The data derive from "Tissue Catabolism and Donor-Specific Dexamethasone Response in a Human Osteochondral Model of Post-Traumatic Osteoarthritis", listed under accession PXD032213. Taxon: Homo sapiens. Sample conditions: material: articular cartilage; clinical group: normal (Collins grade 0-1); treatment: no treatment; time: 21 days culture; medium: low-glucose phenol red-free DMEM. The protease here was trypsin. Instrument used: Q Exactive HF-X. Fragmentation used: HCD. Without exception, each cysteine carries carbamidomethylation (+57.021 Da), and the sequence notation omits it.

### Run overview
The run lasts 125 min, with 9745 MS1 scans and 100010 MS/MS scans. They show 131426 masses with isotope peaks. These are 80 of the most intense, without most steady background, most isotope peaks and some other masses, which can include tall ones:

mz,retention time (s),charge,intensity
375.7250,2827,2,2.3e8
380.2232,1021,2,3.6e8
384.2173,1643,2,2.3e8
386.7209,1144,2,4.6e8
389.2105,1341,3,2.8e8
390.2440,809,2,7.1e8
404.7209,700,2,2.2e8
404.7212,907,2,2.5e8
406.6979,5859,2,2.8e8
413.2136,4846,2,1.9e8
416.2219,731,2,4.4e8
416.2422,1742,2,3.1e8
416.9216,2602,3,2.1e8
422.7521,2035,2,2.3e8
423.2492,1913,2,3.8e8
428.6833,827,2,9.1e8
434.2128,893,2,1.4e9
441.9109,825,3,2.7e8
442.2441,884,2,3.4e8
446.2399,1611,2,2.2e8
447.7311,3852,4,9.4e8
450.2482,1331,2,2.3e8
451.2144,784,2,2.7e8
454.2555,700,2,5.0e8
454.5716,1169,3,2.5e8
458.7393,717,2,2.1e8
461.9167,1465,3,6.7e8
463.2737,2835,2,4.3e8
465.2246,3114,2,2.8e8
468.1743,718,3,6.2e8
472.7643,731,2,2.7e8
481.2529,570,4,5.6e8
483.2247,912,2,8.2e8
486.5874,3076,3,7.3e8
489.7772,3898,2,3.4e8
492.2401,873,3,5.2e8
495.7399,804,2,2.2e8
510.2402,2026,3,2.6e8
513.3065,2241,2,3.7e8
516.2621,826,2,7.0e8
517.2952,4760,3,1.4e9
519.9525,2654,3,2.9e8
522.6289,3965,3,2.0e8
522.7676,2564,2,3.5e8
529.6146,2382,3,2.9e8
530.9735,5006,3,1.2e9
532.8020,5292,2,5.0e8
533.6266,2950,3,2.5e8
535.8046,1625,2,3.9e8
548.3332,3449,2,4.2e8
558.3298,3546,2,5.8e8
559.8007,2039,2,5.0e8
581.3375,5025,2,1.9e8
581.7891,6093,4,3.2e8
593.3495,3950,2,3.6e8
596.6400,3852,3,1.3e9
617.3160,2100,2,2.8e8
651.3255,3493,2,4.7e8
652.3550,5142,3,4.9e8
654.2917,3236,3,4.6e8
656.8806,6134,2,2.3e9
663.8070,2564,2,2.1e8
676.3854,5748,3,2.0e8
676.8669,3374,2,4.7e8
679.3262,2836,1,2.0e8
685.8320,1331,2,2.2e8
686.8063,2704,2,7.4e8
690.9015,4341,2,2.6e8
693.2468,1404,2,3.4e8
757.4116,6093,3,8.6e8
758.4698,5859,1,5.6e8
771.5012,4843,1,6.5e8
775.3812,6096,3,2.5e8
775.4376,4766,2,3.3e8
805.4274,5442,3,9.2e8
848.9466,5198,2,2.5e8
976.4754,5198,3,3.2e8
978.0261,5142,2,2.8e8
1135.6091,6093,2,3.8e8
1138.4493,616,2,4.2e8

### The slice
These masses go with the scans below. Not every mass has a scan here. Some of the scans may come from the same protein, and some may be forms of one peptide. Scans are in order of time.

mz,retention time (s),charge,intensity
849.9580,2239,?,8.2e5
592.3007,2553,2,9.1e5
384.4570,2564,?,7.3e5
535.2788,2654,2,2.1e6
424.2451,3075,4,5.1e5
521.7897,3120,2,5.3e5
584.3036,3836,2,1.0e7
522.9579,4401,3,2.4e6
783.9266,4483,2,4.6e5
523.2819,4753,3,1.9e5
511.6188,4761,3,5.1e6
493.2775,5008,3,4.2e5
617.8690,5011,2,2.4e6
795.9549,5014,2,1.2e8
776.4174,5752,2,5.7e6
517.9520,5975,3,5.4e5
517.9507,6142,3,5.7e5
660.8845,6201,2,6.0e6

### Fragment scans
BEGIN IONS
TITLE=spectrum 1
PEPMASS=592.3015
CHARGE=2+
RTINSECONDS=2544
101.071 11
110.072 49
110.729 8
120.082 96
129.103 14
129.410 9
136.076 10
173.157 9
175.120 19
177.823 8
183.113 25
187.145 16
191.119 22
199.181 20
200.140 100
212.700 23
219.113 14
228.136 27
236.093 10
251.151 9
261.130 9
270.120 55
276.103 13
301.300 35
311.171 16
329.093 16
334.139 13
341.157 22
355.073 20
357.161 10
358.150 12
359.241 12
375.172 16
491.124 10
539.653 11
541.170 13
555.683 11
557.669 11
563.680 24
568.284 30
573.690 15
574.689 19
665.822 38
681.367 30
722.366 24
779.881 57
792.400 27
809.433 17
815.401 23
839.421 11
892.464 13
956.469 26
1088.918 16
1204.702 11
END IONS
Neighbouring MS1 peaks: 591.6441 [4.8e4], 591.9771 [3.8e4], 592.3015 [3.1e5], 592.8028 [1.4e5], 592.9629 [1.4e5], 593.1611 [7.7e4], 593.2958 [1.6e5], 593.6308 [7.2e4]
Assignments: 270.120 [y2 +HN], 341.157 [y3 +A], 568.284 [y5 +NL], 681.367 [y6 +L], 809.433 [y7 +Q], 956.469 [y8 +M[+15.9949]], 228.136 [b2 +NL], 375.172 [b3 +M[+15.9949]], 792.400 [y7-NH3], 892.464 [y8-CH4SO], 311.171 [b3-CH4SO], 357.161 [b3-H2O], 358.150 [b3-NH3], 200.140 [a2], 101.071 [immonium Q], 110.072 [immonium H]
Proposed sequence: NLM[+15.9949]QLNLAHN (99%)
Protein: Prolargin (PRELP, P51888)

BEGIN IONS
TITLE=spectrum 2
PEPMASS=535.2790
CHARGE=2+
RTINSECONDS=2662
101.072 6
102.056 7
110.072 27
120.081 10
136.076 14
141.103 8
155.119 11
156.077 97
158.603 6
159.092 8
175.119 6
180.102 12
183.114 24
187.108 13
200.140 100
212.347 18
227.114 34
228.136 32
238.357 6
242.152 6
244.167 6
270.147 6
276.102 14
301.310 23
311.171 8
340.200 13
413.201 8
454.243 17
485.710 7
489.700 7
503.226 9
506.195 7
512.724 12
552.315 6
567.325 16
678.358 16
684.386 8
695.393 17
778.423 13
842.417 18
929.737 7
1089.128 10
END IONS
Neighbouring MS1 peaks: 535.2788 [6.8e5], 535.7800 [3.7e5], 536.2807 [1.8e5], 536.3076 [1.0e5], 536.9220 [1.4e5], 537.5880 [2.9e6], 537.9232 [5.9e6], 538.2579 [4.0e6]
Against scan 1, this peptide measures about 114.05 Da lighter. Recurring here: that scan's b2. Moved by the same mass: scan 1's y2 to 156.077 (y1 here), y3 to 227.114 (y2 here), y5 to 454.243 (y4 here), y6 to 567.325 (y5 here), y7 to 695.393 (y6 here).
Assignments: 156.077 [y1 +H], 227.114 [y2 +A], 340.200 [y3 +L], 454.243 [y4 +N], 567.325 [y5 +L], 695.393 [y6 +Q], 842.417 [y7 +M[+15.9949]], 228.136 [b2 +NL], 503.226 [b4 +M[+15.9949]Q], 678.358 [y6-NH3], 778.423 [y7-CH4SO], 413.201 [y7-NH3^2], 311.171 [b3-CH4SO], 552.315 [b5-CH4SO], 200.140 [a2], 242.152 [internal QL], 276.102 [internal M[+15.9949]Q], 101.072 [immonium Q], 110.072 [immonium H]
Proposed sequence: NLM[+15.9949]QLNLAH (99%)
Protein: Prolargin (PRELP, P51888)

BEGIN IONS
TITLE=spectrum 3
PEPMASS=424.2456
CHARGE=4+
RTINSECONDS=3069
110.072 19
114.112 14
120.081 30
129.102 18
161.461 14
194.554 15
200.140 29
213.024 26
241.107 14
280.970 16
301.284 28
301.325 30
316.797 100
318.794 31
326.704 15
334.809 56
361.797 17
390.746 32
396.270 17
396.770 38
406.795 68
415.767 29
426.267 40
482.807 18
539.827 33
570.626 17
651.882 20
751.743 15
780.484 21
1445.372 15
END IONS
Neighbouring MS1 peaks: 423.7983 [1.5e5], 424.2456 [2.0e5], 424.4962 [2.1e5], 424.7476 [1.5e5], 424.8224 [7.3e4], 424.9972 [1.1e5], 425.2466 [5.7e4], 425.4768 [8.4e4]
Assignments: 780.484 [y6], 390.746 [y6^2], 426.267 [y7^2 +A], 482.807 [y8^2 +L], 539.827 [y9^2 +N], 129.102 [y1-H2O], 651.882 [y11-NH3^2], 200.140 [a2], 110.072 [immonium H]
Proposed sequence: NLM[+15.9949]QLNLAHNILRK (90%)
Protein: Prolargin (PRELP, P51888)

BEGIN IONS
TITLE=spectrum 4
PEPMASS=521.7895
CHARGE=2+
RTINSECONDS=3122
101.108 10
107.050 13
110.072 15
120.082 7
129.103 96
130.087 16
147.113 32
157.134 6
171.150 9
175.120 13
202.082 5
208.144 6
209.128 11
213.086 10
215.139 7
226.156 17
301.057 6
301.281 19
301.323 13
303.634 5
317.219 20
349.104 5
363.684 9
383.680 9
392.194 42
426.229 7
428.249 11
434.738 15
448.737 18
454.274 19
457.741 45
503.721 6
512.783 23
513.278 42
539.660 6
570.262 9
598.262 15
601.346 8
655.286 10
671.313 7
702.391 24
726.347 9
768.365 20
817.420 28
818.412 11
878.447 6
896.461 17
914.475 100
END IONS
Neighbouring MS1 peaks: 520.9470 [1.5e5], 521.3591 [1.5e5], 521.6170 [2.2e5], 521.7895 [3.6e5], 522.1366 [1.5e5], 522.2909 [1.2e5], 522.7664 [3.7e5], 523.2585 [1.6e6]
Assignments: 147.113 [y1 +K], 317.219 [y3 +GL], 454.274 [y4 +H], 601.346 [y5 +F], 702.391 [y6 +T], 817.420 [y7 +D], 914.475 [y8 +P], 457.741 [y8^2], 226.156 [b2 +KP], 726.347 [b6], 363.684 [b6^2], 392.194 [b7^2 +G], 896.461 [b8 +L], 448.737 [b8^2], 129.103 [y1-H2O], 130.087 [y1-NH3], 208.144 [b2-H2O], 209.128 [b2-NH3], 383.680 [b7-NH3^2], 878.447 [b8-H2O], 101.108 [a1], 512.783 [p-H2O^2], 513.278 [p-NH3^2], 213.086 [internal PD], 598.262 [internal PDTFH], 655.286 [internal PDTFHG], 110.072 [immonium H], 120.082 [immonium F]
Proposed sequence: KPDTFHGLK (99%)
Protein: Prolargin (PRELP, P51888)

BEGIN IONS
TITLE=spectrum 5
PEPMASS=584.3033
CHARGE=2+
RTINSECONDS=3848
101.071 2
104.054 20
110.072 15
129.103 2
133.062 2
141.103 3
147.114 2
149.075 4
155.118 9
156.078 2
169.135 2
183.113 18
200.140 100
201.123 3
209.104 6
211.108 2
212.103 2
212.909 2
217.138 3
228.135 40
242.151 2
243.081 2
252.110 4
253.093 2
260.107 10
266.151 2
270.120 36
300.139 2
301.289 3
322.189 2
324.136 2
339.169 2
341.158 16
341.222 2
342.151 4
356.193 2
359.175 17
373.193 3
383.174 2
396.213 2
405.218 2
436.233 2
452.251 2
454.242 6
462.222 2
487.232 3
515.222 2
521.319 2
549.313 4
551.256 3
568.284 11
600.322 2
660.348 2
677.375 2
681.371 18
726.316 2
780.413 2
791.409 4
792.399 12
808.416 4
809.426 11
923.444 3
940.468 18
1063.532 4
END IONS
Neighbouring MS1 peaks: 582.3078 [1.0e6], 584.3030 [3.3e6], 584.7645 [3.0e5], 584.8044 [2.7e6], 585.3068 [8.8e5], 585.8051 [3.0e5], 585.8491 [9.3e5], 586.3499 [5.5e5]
Against scan 1, this peptide measures about 16.00 Da lighter. The peaks in common include scan 1's b2, y2, y3, y5, y6 and y7. Moved by the same mass: that scan's b3 to 359.175, y8 to 940.468.
Assignments: 133.062 [y1 +N], 270.120 [y2 +H], 341.158 [y3 +A], 454.242 [y4 +L], 568.284 [y5 +N], 681.371 [y6 +L], 809.426 [y7 +Q], 405.218 [y7^2], 940.468 [y8 +M], 228.135 [b2 +NL], 359.175 [b3 +M], 487.232 [b4 +Q], 600.322 [b5 +L], 252.110 [y2-H2O], 253.093 [y2-NH3], 436.233 [y4-H2O], 551.256 [y5-NH3], 792.399 [y7-NH3], 923.444 [y8-NH3], 462.222 [y8-NH3^2], 211.108 [b2-NH3], 342.151 [b3-NH3], 200.140 [a2], 209.104 [internal AH], 242.151 [internal QL], 260.107 [internal MQ], 322.189 [internal LAH], 341.222 [internal LNL], 356.193 [internal QLN], 373.193 [internal LMQ], 101.071 [immonium Q], 104.054 [immonium M], 110.072 [immonium H]
Proposed sequence: NLMQLNLAHN (99%)
Protein: Prolargin (PRELP, P51888)

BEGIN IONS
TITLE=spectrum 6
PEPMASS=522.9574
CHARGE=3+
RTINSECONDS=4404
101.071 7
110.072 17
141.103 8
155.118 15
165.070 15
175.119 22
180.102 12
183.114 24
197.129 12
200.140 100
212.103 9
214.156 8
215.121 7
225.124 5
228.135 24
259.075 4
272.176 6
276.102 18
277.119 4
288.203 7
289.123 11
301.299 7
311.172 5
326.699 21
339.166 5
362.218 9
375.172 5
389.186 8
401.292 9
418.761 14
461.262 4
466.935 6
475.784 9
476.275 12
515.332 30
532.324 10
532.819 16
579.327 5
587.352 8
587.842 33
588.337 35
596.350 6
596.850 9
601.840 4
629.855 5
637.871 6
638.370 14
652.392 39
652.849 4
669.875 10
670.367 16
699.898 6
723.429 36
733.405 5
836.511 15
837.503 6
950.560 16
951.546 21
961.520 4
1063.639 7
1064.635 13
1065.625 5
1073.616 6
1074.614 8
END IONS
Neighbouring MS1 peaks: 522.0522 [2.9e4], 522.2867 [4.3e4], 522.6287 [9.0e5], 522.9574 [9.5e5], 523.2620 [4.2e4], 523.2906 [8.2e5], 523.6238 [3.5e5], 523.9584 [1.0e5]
Against scan 1, this peptide measures about 383.26 Da heavier. Recurring here: that scan's b2 and b3. Moved by the same mass: that scan's y5 to 951.546 (y8 here), y6 to 1064.635 (y9 here).
Assignments: 175.119 [y1 +R], 288.203 [y2 +L], 401.292 [y3 +I], 515.332 [y4 +N], 652.392 [y5 +H], 326.699 [y5^2], 723.429 [y6 +A], 362.218 [y6^2], 836.511 [y7 +L], 418.761 [y7^2], 951.546 [y8 +N[+0.9840]], 476.275 [y8^2], 1064.635 [y9 +L], 532.819 [y9^2], 596.850 [y10^2 +Q], 670.367 [y11^2 +M[+15.9949]], 228.135 [b2 +NL], 375.172 [b3 +M[+15.9949]], 588.337 [y10-NH3^2], 638.370 [y11-CH4SO^2], 311.172 [b3-CH4SO], 200.140 [a2], 276.102 [internal M[+15.9949]Q], 389.186 [internal LM[+15.9949]Q], 101.071 [immonium Q], 110.072 [immonium H]
Proposed sequence: NLM[+15.9949]QLN[+0.9840]LAHNILR (75%); NLM[+15.9949]Q[+0.9840]LNLAHNILR (15%); NLM[+15.9949]QLNLAHNILR picked at isotope +1 (10%)
Protein: Prolargin (PRELP, P51888)

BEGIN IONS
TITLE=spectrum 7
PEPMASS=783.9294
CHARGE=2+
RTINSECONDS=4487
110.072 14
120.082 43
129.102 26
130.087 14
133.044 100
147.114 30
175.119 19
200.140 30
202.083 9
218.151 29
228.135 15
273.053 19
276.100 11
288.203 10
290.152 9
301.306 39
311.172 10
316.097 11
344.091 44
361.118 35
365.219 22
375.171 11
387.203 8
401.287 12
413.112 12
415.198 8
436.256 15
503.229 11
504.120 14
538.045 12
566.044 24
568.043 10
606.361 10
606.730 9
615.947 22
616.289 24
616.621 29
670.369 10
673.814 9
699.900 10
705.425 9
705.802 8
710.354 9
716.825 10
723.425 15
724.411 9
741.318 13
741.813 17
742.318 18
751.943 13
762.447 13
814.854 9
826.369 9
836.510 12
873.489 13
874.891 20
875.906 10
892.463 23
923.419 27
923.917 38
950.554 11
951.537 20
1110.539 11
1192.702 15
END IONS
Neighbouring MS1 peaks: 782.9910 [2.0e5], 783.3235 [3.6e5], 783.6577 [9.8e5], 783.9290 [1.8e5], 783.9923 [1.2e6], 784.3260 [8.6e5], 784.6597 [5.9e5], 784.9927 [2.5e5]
Relative to scan 1, this peptide measures about 383.26 Da heavier. The peaks in common include that scan's b2 and b3. Moved by the same mass: that scan's y5 to 951.537 (y8 here).
Assignments: 175.119 [y1 +R], 288.203 [y2 +L], 401.287 [y3 +I], 723.425 [y6 +AHN], 836.510 [y7 +L], 951.537 [y8 +N[+0.9840]], 670.369 [y11^2 +M[+15.9949]QL], 228.135 [b2 +NL], 375.171 [b3 +M[+15.9949]], 503.229 [b4 +Q], 311.172 [b3-CH4SO], 200.140 [a2], 110.072 [immonium H]
Proposed sequence: NLM[+15.9949]QLN[+0.9840]LAHNILR (90%)
Protein: Prolargin (PRELP, P51888)

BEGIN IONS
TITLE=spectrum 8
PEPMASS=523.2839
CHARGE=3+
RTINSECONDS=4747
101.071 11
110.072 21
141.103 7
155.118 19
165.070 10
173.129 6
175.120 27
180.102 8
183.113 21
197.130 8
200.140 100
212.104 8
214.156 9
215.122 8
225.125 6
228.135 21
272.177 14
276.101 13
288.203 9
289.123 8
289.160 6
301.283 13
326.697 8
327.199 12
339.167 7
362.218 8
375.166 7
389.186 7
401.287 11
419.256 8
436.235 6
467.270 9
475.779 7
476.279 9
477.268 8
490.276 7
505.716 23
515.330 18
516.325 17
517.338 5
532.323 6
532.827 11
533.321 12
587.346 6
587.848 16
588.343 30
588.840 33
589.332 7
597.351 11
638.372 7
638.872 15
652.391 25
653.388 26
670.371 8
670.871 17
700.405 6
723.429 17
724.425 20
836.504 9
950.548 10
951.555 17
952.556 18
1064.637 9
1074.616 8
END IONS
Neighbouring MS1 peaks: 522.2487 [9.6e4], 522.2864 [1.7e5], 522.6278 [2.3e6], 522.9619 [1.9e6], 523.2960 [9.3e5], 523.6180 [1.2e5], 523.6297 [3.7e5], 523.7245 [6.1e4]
Assignments: 175.120 [y1 +R], 288.203 [y2 +L], 401.287 [y3 +I], 515.330 [y4 +N], 652.391 [y5 +H], 326.697 [y5^2], 723.429 [y6 +A], 362.218 [y6^2], 836.504 [y7 +L], 950.548 [y8 +N], 475.779 [y8^2], 532.323 [y9^2 +L], 670.371 [y11^2 +M[+15.9949]Q[+0.9840]], 228.135 [b2 +NL], 375.166 [b3 +M[+15.9949]], 467.270 [y8-NH3^2], 200.140 [a2], 110.072 [immonium H], 327.199 [y5^2 iso1], 476.279 [y8^2 iso1], 532.827 [y9^2 iso1], 653.388 [y5 iso1], 670.871 [y11^2 iso1], 951.555 [y8 iso1], 952.556 [y8 iso2]
Proposed sequence: NLM[+15.9949]Q[+0.9840]LNLAHNILR picked at isotope +1 (45%); N[+0.9840]LM[+15.9949]Q[+0.9840]LNLAHNILR (40%); something else (15%)
A deamidated peptide is hard to tell from a heavier isotope of the unmodified one.
Protein: Prolargin (PRELP, P51888)

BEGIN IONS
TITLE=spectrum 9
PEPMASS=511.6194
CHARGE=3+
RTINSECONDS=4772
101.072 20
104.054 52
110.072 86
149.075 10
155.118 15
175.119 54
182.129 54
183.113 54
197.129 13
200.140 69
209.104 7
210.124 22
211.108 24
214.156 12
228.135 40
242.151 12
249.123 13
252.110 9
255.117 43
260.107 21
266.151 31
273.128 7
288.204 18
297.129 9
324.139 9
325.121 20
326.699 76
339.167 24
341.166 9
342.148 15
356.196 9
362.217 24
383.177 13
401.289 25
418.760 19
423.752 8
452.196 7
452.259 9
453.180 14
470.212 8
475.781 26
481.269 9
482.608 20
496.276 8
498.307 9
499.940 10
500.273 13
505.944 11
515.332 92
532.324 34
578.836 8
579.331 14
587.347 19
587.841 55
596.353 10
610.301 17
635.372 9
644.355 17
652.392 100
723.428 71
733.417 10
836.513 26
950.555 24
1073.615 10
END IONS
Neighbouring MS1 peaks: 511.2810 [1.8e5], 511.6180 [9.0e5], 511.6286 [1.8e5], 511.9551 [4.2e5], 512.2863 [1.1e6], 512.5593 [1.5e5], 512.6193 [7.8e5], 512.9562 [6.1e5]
Assignments: 175.119 [y1 +R], 288.204 [y2 +L], 401.289 [y3 +I], 515.332 [y4 +N], 652.392 [y5 +H], 326.699 [y5^2], 723.428 [y6 +A], 362.217 [y6^2], 836.513 [y7 +L], 418.760 [y7^2], 950.555 [y8 +N], 475.781 [y8^2], 532.324 [y9^2 +L], 587.841 [y10^2 +Q[-17.0265]], 228.135 [b2 +NL], 470.212 [b4 +MQ[-17.0265]], 498.307 [y4-NH3], 579.331 [y10-NH3^2], 210.124 [b2-H2O], 211.108 [b2-NH3], 341.166 [b3-H2O], 342.148 [b3-NH3], 452.196 [b4-H2O], 453.180 [b4-NH3], 200.140 [a2], 505.944 [p-NH3^3], 209.104 [internal AH], 252.110 [internal HN], 339.167 [internal Q[-17.0265]LN], 104.054 [immonium M], 110.072 [immonium H]
Proposed sequence: NLMQ[-17.0265]LNLAHNILR (45%); N[-17.0265]LMQLNLAHNILR (25%); something else (30%)
The fragments leave the site open.
Protein: Prolargin (PRELP, P51888), if the peptide is right

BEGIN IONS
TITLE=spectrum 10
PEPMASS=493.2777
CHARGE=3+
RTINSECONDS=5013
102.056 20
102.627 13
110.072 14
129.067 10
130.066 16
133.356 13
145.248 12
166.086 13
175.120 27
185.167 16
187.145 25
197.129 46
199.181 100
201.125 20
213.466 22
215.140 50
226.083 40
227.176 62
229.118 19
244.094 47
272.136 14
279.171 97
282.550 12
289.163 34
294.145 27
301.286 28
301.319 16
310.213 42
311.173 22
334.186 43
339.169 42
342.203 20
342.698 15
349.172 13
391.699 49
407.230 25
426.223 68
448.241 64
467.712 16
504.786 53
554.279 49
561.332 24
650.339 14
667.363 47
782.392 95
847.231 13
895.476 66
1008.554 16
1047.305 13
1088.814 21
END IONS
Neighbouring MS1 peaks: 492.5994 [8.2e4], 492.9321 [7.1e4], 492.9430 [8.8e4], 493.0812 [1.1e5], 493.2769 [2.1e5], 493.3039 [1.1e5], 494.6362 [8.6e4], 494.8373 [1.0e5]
Assignments: 175.120 [y1 +R], 289.163 [y2 +N], 426.223 [y3 +H], 554.279 [y4 +Q], 667.363 [y5 +L], 334.186 [y5^2], 782.392 [y6 +D], 391.699 [y6^2], 895.476 [y7 +L], 448.241 [y7^2], 1008.554 [y8 +L], 504.786 [y8^2], 561.332 [y9^2 +L], 244.094 [b2 +EN], 272.136 [y2-NH3], 650.339 [y5-NH3], 226.083 [b2-H2O], 339.169 [b3-H2O], 102.056 [a1], 199.181 [internal LL-CO], 201.125 [internal LD-CO], 227.176 [internal LL], 229.118 [internal LD], 342.203 [internal LLD], 110.072 [immonium H]
Proposed sequence: ENLLLLDLQHNR (99%)
Protein: Prolargin (PRELP, P51888)

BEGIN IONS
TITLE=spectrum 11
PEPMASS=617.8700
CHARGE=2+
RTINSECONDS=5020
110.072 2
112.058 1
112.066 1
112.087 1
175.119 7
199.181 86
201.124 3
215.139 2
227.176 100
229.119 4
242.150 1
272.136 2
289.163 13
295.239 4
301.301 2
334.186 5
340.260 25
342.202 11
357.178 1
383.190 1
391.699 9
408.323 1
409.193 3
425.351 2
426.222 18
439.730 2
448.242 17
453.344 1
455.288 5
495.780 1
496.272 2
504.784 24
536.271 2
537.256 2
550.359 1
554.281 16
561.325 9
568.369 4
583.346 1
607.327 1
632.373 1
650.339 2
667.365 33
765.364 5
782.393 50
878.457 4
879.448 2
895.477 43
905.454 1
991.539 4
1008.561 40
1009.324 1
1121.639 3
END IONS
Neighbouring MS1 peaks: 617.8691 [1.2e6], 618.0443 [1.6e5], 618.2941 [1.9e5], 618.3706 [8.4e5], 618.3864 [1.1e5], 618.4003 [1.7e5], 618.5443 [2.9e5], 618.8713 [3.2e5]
Relative to scan 10, the neutral mass is about 243.09 Da lighter. Recurring here: that scan's y5^2, y6, y6^2, y7, y7^2, y8, y8^2 and y9^2.
Assignments: 175.119 [y1 +R], 289.163 [y2 +N], 426.222 [y3 +H], 554.281 [y4 +Q], 667.365 [y5 +L], 334.186 [y5^2], 782.393 [y6 +D], 391.699 [y6^2], 895.477 [y7 +L], 448.242 [y7^2], 1008.561 [y8 +L], 504.784 [y8^2], 1121.639 [y9 +L], 561.325 [y9^2], 227.176 [b2 +LL], 340.260 [b3 +L], 453.344 [b4 +L], 568.369 [b5 +D], 272.136 [y2-NH3], 409.193 [y3-NH3], 536.271 [y4-H2O], 537.256 [y4-NH3], 650.339 [y5-NH3], 765.364 [y6-NH3], 383.190 [y6-NH3^2], 878.457 [y7-NH3], 439.730 [y7-NH3^2], 991.539 [y8-NH3], 495.780 [y8-H2O^2], 496.272 [y8-NH3^2], 550.359 [b5-H2O], 199.181 [a2], 425.351 [a4], 201.124 [internal LD-CO], 229.119 [internal LD], 242.150 [internal LQ], 342.202 [internal LLD], 357.178 [internal DLQ], 455.288 [internal LLLD], 110.072 [immonium H], 112.087 [immonium R-NH3]
Proposed sequence: LLLLDLQHNR (99%)
Protein: Prolargin (PRELP, P51888)

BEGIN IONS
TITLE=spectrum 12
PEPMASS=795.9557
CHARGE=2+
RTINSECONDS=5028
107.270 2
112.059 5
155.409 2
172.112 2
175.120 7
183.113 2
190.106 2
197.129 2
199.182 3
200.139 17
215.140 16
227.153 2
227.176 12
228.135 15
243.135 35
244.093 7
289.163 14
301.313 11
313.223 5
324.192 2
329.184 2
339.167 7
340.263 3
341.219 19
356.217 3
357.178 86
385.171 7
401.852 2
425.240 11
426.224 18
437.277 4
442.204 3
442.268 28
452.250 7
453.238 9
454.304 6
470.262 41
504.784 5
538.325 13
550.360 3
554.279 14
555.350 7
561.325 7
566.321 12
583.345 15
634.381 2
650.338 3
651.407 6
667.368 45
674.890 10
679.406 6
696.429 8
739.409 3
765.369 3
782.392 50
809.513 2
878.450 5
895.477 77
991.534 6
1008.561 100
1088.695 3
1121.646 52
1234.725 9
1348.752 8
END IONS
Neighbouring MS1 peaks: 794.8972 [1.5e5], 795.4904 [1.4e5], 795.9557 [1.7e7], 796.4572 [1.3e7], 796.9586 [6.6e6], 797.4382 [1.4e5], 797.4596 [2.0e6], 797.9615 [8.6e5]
Compared with scan 10, this peptide measures about 113.09 Da heavier. Recurring here: scan 10's y3, y4, y5, y6, y7, y8, y8^2 and y9^2. Moved by the same mass: scan 10's b2 to 357.178 (b3 here).
Assignments: 175.120 [y1 +R], 289.163 [y2 +N], 426.224 [y3 +H], 554.279 [y4 +Q], 667.368 [y5 +L], 782.392 [y6 +D], 895.477 [y7 +L], 1008.561 [y8 +L], 504.784 [y8^2], 1121.646 [y9 +L], 561.325 [y9^2], 1234.725 [y10 +L], 674.890 [y11^2 +N], 739.409 [y12^2 +E], 243.135 [b2 +LE], 357.178 [b3 +N], 470.262 [b4 +L], 583.345 [b5 +L], 696.429 [b6 +L], 809.513 [b7 +L], 650.338 [y5-NH3], 765.369 [y6-NH3], 878.450 [y7-NH3], 991.534 [y8-NH3], 339.167 [b3-H2O], 452.250 [b4-H2O], 453.238 [b4-NH3], 566.321 [b5-NH3], 679.406 [b6-NH3], 215.140 [a2], 329.184 [a3], 442.268 [a4], 555.350 [a5], 199.182 [internal LL-CO], 200.139 [internal NL-CO], 227.176 [internal LL], 228.135 [internal NL], 244.093 [internal EN], 340.263 [internal LLL], 341.219 [internal NLL], 454.304 [internal NLLL]
Proposed sequence: LENLLLLDLQHNR (99%)
Protein: Prolargin (PRELP, P51888)

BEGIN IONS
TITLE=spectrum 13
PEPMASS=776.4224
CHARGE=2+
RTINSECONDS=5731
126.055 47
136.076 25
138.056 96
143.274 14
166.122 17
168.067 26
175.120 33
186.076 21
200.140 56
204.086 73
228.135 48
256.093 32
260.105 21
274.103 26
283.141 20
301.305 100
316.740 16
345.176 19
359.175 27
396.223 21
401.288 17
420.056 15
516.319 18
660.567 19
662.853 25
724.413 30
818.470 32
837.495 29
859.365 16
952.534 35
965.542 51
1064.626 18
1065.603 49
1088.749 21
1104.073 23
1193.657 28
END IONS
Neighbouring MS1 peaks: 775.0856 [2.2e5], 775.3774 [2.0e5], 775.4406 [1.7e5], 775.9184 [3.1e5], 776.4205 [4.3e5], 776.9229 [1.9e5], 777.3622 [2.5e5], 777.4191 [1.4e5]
Compared with scan 7, the neutral mass is about 15.01 Da lighter. Shared peaks include that scan's b2, y1 and y3. Moved by the same mass, divided by the ion's charge: that scan's y11^2 to 662.853.
Assignments: 175.120 [y1 +R], 401.288 [y3 +IL], 516.319 [y4 +N[+0.9840]], 724.413 [y6 +AH], 837.495 [y7 +L], 952.534 [y8 +N[+0.9840]], 1065.603 [y9 +L], 1193.657 [y10 +Q], 662.853 [y11^2 +M], 228.135 [b2 +NL], 359.175 [b3 +M], 200.140 [a2]
Proposed sequence: NLMQLN[+0.9840]LAHN[+0.9840]ILR (98%)
Protein: Prolargin (PRELP, P51888)

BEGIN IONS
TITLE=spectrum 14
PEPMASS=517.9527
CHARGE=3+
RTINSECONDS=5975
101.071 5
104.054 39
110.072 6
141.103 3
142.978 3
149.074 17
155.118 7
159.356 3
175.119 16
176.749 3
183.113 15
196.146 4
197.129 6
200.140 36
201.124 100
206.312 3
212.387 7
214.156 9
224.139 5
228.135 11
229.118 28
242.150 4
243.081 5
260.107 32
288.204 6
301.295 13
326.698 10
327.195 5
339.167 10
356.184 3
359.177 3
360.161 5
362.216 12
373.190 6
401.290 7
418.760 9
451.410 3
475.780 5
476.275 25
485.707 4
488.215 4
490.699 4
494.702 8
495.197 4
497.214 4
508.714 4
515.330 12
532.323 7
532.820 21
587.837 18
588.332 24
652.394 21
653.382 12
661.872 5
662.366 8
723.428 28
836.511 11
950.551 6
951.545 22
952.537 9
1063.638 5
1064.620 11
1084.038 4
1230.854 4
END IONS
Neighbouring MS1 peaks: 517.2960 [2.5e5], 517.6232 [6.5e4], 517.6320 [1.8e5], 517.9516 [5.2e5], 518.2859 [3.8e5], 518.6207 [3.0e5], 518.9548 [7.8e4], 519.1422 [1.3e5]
Compared with scan 7, the neutral mass is about 15.01 Da lighter. The peaks in common include that scan's y1, y2, y3, y6, y7 and y8. Moved by the same mass: scan 7's b3 to 360.161, b4 to 488.215.
Assignments: 175.119 [y1 +R], 288.204 [y2 +L], 401.290 [y3 +I], 515.330 [y4 +N], 652.394 [y5 +H], 326.698 [y5^2], 723.428 [y6 +A], 362.216 [y6^2], 836.511 [y7 +L], 418.760 [y7^2], 951.545 [y8 +N[+0.9840]], 476.275 [y8^2], 1064.620 [y9 +L], 532.820 [y9^2], 662.366 [y11^2 +MQ], 229.118 [b2 +N[+0.9840]L], 360.161 [b3 +M], 488.215 [b4 +Q], 588.332 [y10-NH3^2], 201.124 [a2], 200.140 [internal NI-CO], 214.156 [internal QL-CO], 228.135 [internal NI], 242.150 [internal QL], 260.107 [internal MQ], 373.190 [internal LMQ], 101.071 [immonium Q], 104.054 [immonium M], 110.072 [immonium H]
Proposed sequence: N[+0.9840]LMQLN[+0.9840]LAHNILR (90%)
Protein: Prolargin (PRELP, P51888)

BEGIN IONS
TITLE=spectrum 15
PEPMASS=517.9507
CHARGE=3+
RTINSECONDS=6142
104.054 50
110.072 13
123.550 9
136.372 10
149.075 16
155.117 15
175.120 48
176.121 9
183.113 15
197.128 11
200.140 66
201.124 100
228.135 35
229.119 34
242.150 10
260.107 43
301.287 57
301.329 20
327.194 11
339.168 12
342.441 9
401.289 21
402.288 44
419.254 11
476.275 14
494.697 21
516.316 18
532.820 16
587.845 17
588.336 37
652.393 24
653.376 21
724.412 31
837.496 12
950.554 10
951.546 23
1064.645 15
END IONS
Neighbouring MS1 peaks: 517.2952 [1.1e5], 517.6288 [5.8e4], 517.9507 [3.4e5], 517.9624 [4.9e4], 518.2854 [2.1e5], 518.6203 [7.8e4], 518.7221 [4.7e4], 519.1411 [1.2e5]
The same neutral mass as scan 13, at another charge, but 7 min later. A modification may sit on another residue here, which would move the fragments between the two sites. The peaks in common include that scan's y1, y3, y4, y6 and y7.
Assignments: 175.120 [y1 +R], 401.289 [y3 +IL], 516.316 [y4 +N[+0.9840]], 653.376 [y5 +H], 327.194 [y5^2], 724.412 [y6 +A], 837.496 [y7 +L], 419.254 [y7^2], 951.546 [y8 +N], 476.275 [y8^2], 532.820 [y9^2 +L], 229.119 [b2 +N[+0.9840]L], 588.336 [y10-NH3^2], 201.124 [a2], 200.140 [internal LN-CO], 228.135 [internal LN], 242.150 [internal QL], 260.107 [internal MQ], 104.054 [immonium M], 110.072 [immonium H], 176.121 [y1 iso1]
Proposed sequence: N[+0.9840]LMQLNLAHN[+0.9840]ILR (70%); NLMQ[+0.9840]LNLAHN[+0.9840]ILR (25%)
The fragments leave the site open.
Protein: Prolargin (PRELP, P51888)

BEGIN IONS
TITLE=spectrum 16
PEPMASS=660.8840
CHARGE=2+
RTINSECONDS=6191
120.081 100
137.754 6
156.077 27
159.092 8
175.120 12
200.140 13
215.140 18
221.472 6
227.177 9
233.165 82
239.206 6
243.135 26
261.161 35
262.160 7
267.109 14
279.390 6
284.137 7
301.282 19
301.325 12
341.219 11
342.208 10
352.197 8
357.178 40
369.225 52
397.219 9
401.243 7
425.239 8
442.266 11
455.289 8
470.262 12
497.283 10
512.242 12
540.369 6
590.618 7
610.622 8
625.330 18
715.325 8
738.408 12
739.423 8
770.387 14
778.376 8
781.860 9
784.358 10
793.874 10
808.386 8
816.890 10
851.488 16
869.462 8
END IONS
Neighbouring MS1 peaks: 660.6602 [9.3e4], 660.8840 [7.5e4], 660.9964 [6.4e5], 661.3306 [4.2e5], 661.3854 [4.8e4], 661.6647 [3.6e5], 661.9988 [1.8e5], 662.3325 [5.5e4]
Against scan 12, the neutral mass is about 270.14 Da lighter. Shared peaks include scan 12's b2, b3 and b4. Shifted by that mass: that scan's y3 to 156.077 (y1 here), y4 to 284.137 (y2 here), y5 to 397.219 (y3 here), y6 to 512.242 (y4 here), y7 to 625.330 (y5 here).
Assignments: 156.077 [y1 +H], 284.137 [y2 +Q], 397.219 [y3 +L], 512.242 [y4 +D], 625.330 [y5 +L], 738.408 [y6 +L], 851.488 [y7 +L], 243.135 [b2 +LE], 357.178 [b3 +N], 470.262 [b4 +L], 267.109 [y2-NH3], 215.140 [a2], 442.266 [a4], 341.219 [internal NLL], 455.289 [internal LLLD]
Proposed sequence: LENLLLLDLQH (99%)
Protein: Prolargin (PRELP, P51888)

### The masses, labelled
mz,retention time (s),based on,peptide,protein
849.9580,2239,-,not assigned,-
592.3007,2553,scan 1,NLM[+15.9949]QLNLAHN,PRELP
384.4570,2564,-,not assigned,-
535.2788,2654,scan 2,NLM[+15.9949]QLNLAH,PRELP
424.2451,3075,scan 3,NLM[+15.9949]QLNLAHNILRK,PRELP
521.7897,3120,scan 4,KPDTFHGLK,PRELP
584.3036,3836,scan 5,NLMQLNLAHN,PRELP
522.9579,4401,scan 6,NLM[+15.9949]QLN[+0.9840]LAHNILR (modification uncertain),PRELP
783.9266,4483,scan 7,NLM[+15.9949]QLN[+0.9840]LAHNILR,PRELP
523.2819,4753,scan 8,NLM[+15.9949]Q[+0.9840]LNLAHNILR picked at isotope +1 (uncertain),PRELP
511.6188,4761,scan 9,NLMQ[-17.0265]LNLAHNILR (only a guess),"PRELP, if the peptide is right"
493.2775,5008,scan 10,ENLLLLDLQHNR,PRELP
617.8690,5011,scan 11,LLLLDLQHNR,PRELP
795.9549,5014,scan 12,LENLLLLDLQHNR,PRELP
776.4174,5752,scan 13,NLMQLN[+0.9840]LAHN[+0.9840]ILR,PRELP
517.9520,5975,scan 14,N[+0.9840]LMQLN[+0.9840]LAHNILR,PRELP
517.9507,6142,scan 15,N[+0.9840]LMQLNLAHN[+0.9840]ILR (site uncertain),PRELP
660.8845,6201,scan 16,LENLLLLDLQH,PRELP

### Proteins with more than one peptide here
- Scans 1, 2, 3, 4, 5, 6, 7, 8, 10, 11, 12, 13, 14, 15 and 16: 9 peptides of Prolargin (PRELP, P51888). These scans cover residues 194-206 and 213-235 of its 382 residues. Scan 9 may belong here too.